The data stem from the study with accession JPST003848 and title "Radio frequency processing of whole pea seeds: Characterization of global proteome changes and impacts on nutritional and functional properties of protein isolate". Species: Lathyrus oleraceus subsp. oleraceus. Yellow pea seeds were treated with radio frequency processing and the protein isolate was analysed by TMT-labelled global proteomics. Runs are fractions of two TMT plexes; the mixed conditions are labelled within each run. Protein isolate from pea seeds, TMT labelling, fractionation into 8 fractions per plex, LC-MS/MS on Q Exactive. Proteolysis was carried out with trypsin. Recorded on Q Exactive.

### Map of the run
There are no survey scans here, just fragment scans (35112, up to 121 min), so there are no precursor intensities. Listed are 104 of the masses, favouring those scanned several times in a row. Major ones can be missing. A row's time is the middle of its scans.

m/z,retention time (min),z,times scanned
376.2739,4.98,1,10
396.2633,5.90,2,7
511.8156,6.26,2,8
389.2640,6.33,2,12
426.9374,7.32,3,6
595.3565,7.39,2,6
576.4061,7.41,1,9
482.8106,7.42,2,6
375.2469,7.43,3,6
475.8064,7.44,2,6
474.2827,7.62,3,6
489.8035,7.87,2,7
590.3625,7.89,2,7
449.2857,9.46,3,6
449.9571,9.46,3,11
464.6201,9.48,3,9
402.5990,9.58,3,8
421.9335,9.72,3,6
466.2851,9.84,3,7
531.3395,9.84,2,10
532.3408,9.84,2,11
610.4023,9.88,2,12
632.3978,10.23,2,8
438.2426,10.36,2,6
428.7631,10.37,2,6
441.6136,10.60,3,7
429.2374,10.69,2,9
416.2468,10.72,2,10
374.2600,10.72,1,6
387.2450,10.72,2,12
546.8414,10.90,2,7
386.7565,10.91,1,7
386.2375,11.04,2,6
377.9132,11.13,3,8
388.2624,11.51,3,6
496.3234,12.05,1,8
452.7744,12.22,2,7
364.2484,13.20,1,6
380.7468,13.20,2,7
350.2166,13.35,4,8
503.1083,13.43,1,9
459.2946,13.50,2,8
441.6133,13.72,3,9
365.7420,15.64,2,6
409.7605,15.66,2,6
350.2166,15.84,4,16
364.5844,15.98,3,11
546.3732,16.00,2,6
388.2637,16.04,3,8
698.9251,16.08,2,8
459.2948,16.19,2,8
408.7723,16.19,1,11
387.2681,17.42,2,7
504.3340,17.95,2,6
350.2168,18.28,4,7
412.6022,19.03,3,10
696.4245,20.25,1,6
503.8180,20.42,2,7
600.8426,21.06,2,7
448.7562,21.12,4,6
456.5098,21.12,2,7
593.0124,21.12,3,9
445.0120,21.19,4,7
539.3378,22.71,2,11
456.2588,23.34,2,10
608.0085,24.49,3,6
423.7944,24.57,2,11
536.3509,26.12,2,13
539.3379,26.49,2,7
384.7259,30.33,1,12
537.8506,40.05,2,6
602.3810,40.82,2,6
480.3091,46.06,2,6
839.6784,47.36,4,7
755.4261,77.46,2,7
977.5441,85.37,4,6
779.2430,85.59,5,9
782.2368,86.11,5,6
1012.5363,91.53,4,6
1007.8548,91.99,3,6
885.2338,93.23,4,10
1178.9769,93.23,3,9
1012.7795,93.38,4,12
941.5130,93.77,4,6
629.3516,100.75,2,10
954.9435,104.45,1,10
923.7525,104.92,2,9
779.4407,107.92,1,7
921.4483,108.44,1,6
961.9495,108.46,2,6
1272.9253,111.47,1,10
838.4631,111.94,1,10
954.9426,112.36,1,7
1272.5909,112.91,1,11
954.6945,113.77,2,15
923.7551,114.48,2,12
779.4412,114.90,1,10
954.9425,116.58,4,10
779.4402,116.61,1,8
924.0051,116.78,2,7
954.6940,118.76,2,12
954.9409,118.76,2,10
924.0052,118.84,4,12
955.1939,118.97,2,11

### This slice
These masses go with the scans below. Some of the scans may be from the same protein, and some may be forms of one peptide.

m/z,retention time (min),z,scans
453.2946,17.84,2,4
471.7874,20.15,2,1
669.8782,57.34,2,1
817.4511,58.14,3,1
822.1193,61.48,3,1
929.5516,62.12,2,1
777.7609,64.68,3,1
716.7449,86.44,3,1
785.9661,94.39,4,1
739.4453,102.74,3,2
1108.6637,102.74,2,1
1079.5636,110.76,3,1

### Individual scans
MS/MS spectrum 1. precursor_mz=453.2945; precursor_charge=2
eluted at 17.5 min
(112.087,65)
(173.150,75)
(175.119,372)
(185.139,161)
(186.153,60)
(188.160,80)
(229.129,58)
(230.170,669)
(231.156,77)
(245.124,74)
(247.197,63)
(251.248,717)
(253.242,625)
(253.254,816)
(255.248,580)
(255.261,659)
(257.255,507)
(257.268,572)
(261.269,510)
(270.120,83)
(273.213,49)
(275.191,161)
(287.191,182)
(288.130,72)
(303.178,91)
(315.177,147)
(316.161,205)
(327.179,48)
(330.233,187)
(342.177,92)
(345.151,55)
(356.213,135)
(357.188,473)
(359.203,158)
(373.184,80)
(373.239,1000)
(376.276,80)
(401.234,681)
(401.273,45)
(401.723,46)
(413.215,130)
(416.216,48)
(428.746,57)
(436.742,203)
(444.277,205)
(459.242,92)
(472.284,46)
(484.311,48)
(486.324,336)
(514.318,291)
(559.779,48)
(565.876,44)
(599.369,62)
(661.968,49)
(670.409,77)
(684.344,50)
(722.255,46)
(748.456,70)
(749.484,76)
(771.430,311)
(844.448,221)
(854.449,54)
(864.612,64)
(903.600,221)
Leading candidate: not identified

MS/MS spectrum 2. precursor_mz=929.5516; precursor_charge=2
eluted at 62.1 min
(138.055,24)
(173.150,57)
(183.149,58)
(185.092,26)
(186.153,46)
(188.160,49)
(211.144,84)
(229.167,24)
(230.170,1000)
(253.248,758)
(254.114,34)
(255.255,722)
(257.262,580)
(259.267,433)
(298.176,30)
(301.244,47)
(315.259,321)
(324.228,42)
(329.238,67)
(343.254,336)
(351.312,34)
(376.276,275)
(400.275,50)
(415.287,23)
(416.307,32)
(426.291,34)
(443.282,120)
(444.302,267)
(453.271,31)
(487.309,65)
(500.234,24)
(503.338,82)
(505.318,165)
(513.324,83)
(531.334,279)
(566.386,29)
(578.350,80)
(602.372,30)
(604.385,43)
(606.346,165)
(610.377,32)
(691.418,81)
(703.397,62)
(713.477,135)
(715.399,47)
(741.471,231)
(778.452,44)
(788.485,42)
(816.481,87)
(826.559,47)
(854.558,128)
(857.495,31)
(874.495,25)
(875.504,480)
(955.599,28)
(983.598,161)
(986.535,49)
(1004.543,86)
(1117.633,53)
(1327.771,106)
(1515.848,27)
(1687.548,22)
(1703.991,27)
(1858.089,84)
Leading candidate: [TMT6plex]-ITSPLLEPSSVEK[TMT6plex] [secure]
Source protein: Proteasome subunit alpha type (KIW84_066217, A0A9D4WHI6)
Peak assignments: intact tag at 230.17; y6 at 875.50; b1 at 343.25; a1 at 315.26; b3 at 531.33; y1 at 376.28; b2 at 444.30; b5 at 741.47; y2 at 505.32; b7 at 983.60; a5 at 713.48; b6 at 854.56; y10 at 1327.77; y7 at 1004.54; precursor at 1858.09; b3-H2O at 513.32; a3 at 503.34; y4 at 691.42; y2-H2O at 487.31; y8 at 1117.63; y7-H2O at 986.54; a6 at 826.56; y5 at 778.45; y3 at 604.39; int PLL at 324.23; b2-H2O at 426.29; a2 at 416.31; b4-H2O at 610.38; y6-H2O at 857.50; int PLLE at 453.27; int SPL at 298.18; a7 at 955.60; y12 at 1515.85; int PSSVE at 500.23

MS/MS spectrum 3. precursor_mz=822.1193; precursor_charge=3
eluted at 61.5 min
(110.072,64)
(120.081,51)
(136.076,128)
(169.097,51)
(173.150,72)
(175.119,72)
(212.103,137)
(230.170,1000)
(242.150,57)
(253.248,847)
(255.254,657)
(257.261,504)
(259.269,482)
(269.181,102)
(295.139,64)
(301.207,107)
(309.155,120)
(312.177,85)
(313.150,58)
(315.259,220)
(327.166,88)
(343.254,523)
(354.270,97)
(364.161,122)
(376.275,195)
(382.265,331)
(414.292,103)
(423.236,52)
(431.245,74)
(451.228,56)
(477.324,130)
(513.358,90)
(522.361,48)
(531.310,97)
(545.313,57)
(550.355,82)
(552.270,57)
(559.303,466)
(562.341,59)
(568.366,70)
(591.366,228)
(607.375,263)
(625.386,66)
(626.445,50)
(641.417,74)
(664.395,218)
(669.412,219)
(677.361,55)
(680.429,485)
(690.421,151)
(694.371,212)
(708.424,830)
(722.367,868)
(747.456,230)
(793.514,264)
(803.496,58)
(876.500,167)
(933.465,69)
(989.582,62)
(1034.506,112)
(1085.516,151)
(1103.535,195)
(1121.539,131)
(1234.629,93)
Leading candidate: [TMT6plex]-SNQYPNTSLIQIEGVNTK[TMT6plex] [secure]
Source protein: a variant or close relative of 60S ribosomal protein L35a-1 (KIW84_031135, A0A9D5AX33)
Peak assignments: intact tag at 230.17; b4 at 722.37; b3 at 559.30; y5 at 747.46; y3 at 591.37; a4 at 694.37; y1 at 376.28; b8-H2O at 1103.54; y6 at 876.50; b8 at 1121.54; y2 at 477.32; imm. Y at 136.08; b7 at 1034.51; a3 at 531.31; b9 at 1234.63; b2 at 431.25; b6 at 933.47; int PNT-H2O at 295.14; y7 at 989.58; int PNT at 313.15

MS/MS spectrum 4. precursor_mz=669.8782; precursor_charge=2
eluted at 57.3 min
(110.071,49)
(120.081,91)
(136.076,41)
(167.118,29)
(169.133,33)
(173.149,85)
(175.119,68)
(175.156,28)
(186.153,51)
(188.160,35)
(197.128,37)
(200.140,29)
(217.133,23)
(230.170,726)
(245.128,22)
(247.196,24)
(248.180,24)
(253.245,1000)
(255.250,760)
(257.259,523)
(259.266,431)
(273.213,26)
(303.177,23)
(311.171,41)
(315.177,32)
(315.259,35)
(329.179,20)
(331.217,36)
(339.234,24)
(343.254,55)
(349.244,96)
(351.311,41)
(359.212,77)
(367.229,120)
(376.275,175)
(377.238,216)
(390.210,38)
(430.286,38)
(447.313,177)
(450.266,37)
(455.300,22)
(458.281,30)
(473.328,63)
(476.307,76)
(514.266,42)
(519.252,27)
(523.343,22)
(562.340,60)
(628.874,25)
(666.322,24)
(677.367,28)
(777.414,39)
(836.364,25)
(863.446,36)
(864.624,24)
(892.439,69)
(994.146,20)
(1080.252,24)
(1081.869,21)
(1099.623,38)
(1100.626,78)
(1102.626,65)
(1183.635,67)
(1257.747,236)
Leading candidate: [TMT6plex]-FVWDDAK[TMT6plex] [secure]
Source protein: V-type proton ATPase subunit C (KIW84_033144, A0A9D5B3B4)
Peak assignments: intact tag at 230.17; b1 at 377.24; y2 at 447.31; y1 at 376.28; a1 at 349.24; imm. F at 120.08; b2 at 476.31; b5 at 892.44; y3 at 562.34; b4 at 777.41; y2-NH3 at 430.29; y5 at 863.45; y4 at 677.37

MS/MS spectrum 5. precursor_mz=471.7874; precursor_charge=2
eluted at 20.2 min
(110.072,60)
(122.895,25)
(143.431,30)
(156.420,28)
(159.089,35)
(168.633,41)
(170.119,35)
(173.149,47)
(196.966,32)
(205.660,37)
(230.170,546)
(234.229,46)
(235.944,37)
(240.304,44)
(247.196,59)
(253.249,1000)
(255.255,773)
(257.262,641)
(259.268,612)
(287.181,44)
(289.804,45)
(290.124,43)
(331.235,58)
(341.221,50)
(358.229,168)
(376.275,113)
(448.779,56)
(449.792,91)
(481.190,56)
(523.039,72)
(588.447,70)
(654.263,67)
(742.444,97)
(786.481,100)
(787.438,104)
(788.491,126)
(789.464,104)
Leading candidate: unassigned

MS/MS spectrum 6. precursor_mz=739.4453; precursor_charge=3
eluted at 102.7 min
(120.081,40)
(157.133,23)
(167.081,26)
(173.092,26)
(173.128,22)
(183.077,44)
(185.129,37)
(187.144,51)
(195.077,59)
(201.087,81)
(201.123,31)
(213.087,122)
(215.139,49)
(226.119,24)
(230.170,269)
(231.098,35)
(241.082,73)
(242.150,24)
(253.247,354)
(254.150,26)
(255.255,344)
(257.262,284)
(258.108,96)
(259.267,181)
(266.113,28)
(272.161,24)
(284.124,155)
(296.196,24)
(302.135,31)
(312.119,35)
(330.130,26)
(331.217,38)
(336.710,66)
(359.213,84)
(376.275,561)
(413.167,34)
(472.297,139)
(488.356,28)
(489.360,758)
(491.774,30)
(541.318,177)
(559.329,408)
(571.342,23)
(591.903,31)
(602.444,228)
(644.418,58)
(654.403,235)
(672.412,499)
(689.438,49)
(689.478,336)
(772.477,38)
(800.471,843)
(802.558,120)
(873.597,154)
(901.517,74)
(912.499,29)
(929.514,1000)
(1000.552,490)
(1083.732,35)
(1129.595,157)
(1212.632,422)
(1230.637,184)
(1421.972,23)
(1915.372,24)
Leading candidate: [TMT6plex]-ELSLQEAETIALSILK[TMT6plex] [secure]
Source protein: Proteasome subunit alpha type (KIW84_066217, A0A9D4WHI6)
Peak assignments: b6 at 929.51; b5 at 800.47; y2 at 489.36; y1 at 376.28; b4 at 672.41; b7 at 1000.55; b9-H2O at 1212.63; b3 at 559.33; y4 at 689.48; intact tag at 230.17; b4-H2O at 654.40; y3 at 602.44; b9 at 1230.64; b3-H2O at 541.32; b8 at 1129.60; int AET-H2O at 284.12; y6 at 873.60; b2 at 472.30; int ET-H2O at 213.09; y5 at 802.56; int QE at 258.11; b1 at 359.21; int EA at 201.09; a6 at 901.52; a4 at 644.42; int TI-CO at 187.14; int TI at 215.14; int EA-H2O at 183.08; a1 at 331.22; a5 at 772.48; int IA at 185.13; int EAE-H2O at 312.12; int ET at 231.10; int AET at 302.14; int LS at 201.12; int EA-CO at 173.09; int ALS-H2O at 254.15; int EAE at 330.13; int LQ at 242.15; int ALS at 272.16; int IA-CO at 157.13; int LS-CO at 173.13

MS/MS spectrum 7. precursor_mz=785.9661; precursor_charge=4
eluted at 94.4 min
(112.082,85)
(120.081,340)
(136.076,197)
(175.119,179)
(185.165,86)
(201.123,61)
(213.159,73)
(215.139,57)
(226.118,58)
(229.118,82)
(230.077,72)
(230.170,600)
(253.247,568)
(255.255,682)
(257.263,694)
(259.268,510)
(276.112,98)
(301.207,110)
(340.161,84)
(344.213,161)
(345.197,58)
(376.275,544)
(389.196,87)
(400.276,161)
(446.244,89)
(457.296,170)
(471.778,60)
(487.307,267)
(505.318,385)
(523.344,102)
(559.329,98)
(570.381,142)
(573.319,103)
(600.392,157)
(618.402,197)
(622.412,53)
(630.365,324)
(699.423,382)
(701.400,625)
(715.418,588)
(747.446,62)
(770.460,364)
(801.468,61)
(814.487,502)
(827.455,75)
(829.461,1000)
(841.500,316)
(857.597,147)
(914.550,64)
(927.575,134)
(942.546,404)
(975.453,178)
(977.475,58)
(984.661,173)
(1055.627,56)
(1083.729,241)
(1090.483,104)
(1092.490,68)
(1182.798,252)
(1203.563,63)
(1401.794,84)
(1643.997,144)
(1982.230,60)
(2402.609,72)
Leading candidate: [TMT6plex]-DTIAALLVELNDPDTK[TMT6plex]LEIIEK[TMT6plex] [secure]
Source protein: Pulmonary surfactant-associated protein B (KIW84_076290, A0A9D4VWD3)
Peak assignments: b5 at 701.40; intact tag at 230.17; y1 at 376.28; b6 at 814.49; y2 at 505.32; b4 at 630.37; y6^2 at 487.31; y3 at 618.40; y3-H2O at 600.39; y10 at 1644.00; b7 at 927.58; b3 at 559.33; b2 at 446.24; b1 at 345.20

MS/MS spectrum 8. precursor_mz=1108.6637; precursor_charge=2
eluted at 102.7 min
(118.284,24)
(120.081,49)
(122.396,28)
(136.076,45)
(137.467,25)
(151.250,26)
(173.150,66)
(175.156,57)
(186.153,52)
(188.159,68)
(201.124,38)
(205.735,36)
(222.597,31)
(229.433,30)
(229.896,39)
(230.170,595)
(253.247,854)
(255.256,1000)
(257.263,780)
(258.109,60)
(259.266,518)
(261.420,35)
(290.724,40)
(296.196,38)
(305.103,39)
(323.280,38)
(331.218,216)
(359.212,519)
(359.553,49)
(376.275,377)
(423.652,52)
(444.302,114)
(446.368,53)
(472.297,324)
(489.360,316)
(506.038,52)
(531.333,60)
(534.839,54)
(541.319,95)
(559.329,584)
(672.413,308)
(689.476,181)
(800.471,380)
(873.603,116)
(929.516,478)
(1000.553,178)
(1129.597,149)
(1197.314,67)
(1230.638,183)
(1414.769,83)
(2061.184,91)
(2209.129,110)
The same neutral mass as scan 6, at another charge and at about the same time. Shared peaks include scan 6's b6, b7, b8, b9, y1, y2, y4 and y6.
Leading candidate: [TMT6plex]-ELSLQEAETIALSILK[TMT6plex] [secure]
Source protein: Proteasome subunit alpha type (KIW84_066217, A0A9D4WHI6)
Peak assignments: intact tag at 230.17; b3 at 559.33; b1 at 359.21; b6 at 929.52; b5 at 800.47; y1 at 376.28; b2 at 472.30; y2 at 489.36; b4 at 672.41; a1 at 331.22; b9 at 1230.64; y4 at 689.48; b7 at 1000.55; b8 at 1129.60; y6 at 873.60; a2 at 444.30; b3-H2O at 541.32; b11 at 1414.77; int QE at 258.11; a3 at 531.33; int LS at 201.12

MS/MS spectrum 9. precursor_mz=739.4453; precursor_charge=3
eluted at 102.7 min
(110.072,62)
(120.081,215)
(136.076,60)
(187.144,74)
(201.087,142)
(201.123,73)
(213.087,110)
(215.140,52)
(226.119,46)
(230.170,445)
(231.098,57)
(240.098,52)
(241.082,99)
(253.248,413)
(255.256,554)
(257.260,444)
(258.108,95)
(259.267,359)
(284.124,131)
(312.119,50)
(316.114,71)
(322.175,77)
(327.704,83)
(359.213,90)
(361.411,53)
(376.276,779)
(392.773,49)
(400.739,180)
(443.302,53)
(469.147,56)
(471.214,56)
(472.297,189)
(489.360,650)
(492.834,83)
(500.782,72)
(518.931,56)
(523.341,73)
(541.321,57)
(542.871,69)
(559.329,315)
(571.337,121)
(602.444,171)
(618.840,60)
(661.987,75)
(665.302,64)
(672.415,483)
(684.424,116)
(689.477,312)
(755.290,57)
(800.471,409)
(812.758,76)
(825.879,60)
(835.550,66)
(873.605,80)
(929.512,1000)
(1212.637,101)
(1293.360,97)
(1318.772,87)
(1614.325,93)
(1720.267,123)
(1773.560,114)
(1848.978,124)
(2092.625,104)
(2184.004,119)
The same precursor as scan 6 and at about the same time. Recurring here: scan 6's b4, b5, b6, y1, y2, y3, y4 and y6.
Leading candidate: [TMT6plex]-ELSLQEAETIALSILK[TMT6plex] [secure]
Source protein: Proteasome subunit alpha type (KIW84_066217, A0A9D4WHI6)
Peak assignments: b6 at 929.51; y1 at 376.28; y2 at 489.36; b4 at 672.42; intact tag at 230.17; b5 at 800.47; b3 at 559.33; y4 at 689.48; b2 at 472.30; y3 at 602.44; int EA at 201.09; int ET-H2O at 213.09; b9-H2O at 1212.64; int QE at 258.11; b1 at 359.21; y6 at 873.61; int TI-CO at 187.14; int LS at 201.12; int ET at 231.10; b3-H2O at 541.32; int QE-H2O at 240.10; int TI at 215.14

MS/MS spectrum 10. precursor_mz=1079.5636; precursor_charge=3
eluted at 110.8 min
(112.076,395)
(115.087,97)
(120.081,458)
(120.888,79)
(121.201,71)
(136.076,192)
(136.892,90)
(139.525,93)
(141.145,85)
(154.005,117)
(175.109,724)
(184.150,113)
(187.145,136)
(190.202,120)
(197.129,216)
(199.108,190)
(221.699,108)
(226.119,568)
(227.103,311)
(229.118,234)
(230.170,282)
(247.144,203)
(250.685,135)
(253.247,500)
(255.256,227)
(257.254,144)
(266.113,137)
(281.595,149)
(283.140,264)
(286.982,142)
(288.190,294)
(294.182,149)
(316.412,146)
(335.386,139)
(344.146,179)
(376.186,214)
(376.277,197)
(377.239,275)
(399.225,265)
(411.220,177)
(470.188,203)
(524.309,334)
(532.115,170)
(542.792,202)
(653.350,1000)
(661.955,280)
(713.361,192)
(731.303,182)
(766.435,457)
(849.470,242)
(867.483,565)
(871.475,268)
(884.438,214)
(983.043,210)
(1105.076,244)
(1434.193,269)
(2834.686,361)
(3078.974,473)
Leading candidate: none found

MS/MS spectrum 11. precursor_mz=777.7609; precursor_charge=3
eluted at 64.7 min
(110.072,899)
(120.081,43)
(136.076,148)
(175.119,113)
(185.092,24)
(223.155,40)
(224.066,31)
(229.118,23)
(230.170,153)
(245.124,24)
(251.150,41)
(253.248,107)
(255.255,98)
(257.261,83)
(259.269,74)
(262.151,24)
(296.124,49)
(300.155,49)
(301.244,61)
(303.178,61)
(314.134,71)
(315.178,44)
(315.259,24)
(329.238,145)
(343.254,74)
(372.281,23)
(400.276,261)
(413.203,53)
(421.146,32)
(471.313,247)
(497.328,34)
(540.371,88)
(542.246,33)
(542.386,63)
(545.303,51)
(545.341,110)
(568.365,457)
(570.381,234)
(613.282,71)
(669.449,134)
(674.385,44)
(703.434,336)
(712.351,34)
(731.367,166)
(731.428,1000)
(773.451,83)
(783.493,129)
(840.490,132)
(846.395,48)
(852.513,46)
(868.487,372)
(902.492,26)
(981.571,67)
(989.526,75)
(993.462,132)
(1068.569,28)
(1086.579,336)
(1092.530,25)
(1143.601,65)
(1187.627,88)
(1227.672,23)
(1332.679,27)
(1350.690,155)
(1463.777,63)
Leading candidate: [TMT6plex]-VAPAYHLYTPSEVEAVISR [secure]
Source protein: Proteasome subunit alpha type (KIW84_066217, A0A9D4WHI6)
Peak assignments: b5 at 731.43; imm. H at 110.07; b4 at 568.37; b6 at 868.49; y10 at 1086.58; a5 at 703.43; b2 at 400.28; y12 at 1350.69; intact tag at 230.17; imm. Y at 136.08; b1 at 329.24; a6 at 840.49; y1 at 175.12; y5 at 545.34; y11 at 1187.63; a4 at 540.37; y7 at 773.45; y9 at 989.53; int PSEVEA at 613.28; int PSE at 314.13; b7 at 981.57; y13 at 1463.78; a1 at 301.24; int PSEV at 413.20; int PSE-H2O at 296.12; int VEA at 300.16; y6 at 674.39; int HL at 251.15; int HL-CO at 223.16; b3 at 497.33; int PSEVE at 542.25; y10-H2O at 1068.57; y12-H2O at 1332.68; y8 at 902.49; y2 at 262.15; y2-NH3 at 245.12; int PS at 185.09; a2 at 372.28; int EV at 229.12; b9-H2O at 1227.67

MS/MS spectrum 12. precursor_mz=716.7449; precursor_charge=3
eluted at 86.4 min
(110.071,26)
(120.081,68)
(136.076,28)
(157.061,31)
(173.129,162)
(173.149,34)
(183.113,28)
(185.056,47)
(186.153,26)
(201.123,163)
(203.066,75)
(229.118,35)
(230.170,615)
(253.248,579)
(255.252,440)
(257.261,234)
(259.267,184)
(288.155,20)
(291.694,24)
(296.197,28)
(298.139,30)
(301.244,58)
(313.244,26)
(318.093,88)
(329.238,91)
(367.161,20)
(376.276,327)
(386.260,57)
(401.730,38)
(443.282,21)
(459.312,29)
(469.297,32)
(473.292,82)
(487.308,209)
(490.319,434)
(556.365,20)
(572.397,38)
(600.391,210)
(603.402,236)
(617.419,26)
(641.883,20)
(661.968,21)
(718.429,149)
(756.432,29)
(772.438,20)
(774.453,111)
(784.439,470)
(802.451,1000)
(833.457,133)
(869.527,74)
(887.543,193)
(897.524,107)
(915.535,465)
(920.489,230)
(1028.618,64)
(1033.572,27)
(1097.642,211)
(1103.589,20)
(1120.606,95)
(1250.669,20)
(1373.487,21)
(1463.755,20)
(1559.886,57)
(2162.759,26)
Leading candidate: [TMT6plex]-VGTLDSLLSLSDDLNK[TMT6plex] [secure]
Source protein: V-type proton ATPase subunit C (KIW84_033144, A0A9D5B3B4)
Peak assignments: b6 at 802.45; intact tag at 230.17; b6-H2O at 784.44; b7 at 915.54; y2 at 490.32; y1 at 376.28; y3 at 603.40; y6 at 920.49; b9-H2O at 1097.64; b4 at 600.39; b3 at 487.31; a7 at 887.54; int SL at 201.12; int SL-CO at 173.13; y4 at 718.43; y5 at 833.46; a6 at 774.45; b7-H2O at 897.52; y8 at 1120.61; b1 at 329.24; int SDD at 318.09; y2-NH3 at 473.29; int DS at 203.07; b8 at 1028.62; a1 at 301.24; b2 at 386.26; int DS-H2O at 185.06; a4 at 572.40; int LD at 229.12; b3-H2O at 469.30; a3 at 459.31; int SL-H2O at 183.11; y7 at 1033.57; int SLS at 288.16

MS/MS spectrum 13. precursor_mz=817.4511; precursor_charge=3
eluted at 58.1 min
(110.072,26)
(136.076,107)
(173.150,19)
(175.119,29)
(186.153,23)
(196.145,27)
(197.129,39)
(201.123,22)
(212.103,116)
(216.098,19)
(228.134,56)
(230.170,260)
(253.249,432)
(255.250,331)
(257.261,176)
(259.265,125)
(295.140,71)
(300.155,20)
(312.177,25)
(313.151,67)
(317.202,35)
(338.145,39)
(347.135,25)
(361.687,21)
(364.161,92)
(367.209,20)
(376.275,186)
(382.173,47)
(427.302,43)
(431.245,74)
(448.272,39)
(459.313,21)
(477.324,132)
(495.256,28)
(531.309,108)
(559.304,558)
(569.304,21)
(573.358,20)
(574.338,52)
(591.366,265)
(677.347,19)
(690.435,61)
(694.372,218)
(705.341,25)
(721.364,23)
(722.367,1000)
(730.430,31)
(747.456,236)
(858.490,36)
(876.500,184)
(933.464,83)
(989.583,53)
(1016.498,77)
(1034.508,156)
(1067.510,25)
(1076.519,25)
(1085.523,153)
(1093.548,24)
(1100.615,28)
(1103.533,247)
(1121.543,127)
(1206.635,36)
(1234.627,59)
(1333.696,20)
Leading candidate: [TMT6plex]-SNQYPNTSLVQIEGVNTK[TMT6plex] [secure]
Source protein: 60S ribosomal protein L35a-1 (KIW84_031135, A0A9D5AX33)
Peak assignments: b4 at 722.37; b3 at 559.30; y3 at 591.37; intact tag at 230.17; b8-H2O at 1103.53; y5 at 747.46; a4 at 694.37; y1 at 376.28; y6 at 876.50; b7 at 1034.51; y2 at 477.32; b8 at 1121.54; int PN at 212.10; a3 at 531.31; imm. Y at 136.08; b6 at 933.46; b7-H2O at 1016.50; b2 at 431.25; int PNT-H2O at 295.14; int PNT at 313.15; y4 at 690.44; b9 at 1234.63; int VQ at 228.13; y7 at 989.58; y3-NH3 at 574.34; a9 at 1206.64; y6-H2O at 858.49; b1 at 317.20; y5-NH3 at 730.43; y8-NH3 at 1100.62; b4-NH3 at 705.34; a8 at 1093.55; int SL at 201.12; y2-H2O at 459.31; int IEG at 300.16; b10 at 1333.70; y3-H2O at 573.36; int NT at 216.10

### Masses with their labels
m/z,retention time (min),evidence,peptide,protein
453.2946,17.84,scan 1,not assigned,-
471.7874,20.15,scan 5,not assigned,-
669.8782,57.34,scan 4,[TMT6plex]-FVWDDAK[TMT6plex],V-type proton ATPase subunit C (A0A9D5B3B4)
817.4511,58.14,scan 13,[TMT6plex]-SNQYPNTSLVQIEGVNTK[TMT6plex],60S ribosomal protein L35a-1 (A0A9D5AX33)
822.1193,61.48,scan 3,[TMT6plex]-SNQYPNTSLIQIEGVNTK[TMT6plex],a variant or close relative of 60S ribosomal protein L35a-1 (A0A9D5AX33)
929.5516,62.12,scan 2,[TMT6plex]-ITSPLLEPSSVEK[TMT6plex],Proteasome subunit alpha type (A0A9D4WHI6)
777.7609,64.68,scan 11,[TMT6plex]-VAPAYHLYTPSEVEAVISR,Proteasome subunit alpha type (A0A9D4WHI6)
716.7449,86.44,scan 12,[TMT6plex]-VGTLDSLLSLSDDLNK[TMT6plex],V-type proton ATPase subunit C (A0A9D5B3B4)
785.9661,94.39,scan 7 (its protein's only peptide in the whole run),[TMT6plex]-DTIAALLVELNDPDTK[TMT6plex]LEIIEK[TMT6plex],Pulmonary surfactant-associated protein B (A0A9D4VWD3) (rests on one peptide)
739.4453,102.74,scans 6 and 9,[TMT6plex]-ELSLQEAETIALSILK[TMT6plex],Proteasome subunit alpha type (A0A9D4WHI6)
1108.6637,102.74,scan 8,[TMT6plex]-ELSLQEAETIALSILK[TMT6plex],Proteasome subunit alpha type (A0A9D4WHI6)
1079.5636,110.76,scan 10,not assigned,-

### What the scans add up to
- Scans 2, 6, 8, 9 and 11: 3 peptides of Proteasome subunit alpha type (KIW84_066217, A0A9D4WHI6). These scans cover residues 54-66, 186-201 and 218-236 of its 237 residues.
- Scans 3 and 13: 2 peptides of 60S ribosomal protein L35a-1 (KIW84_031135, A0A9D5AX33) or of its close relatives.
- Scans 4 and 12: 2 peptides of V-type proton ATPase subunit C (KIW84_033144, A0A9D5B3B4). These scans cover residues 48-63 and 107-113 of its 378 residues.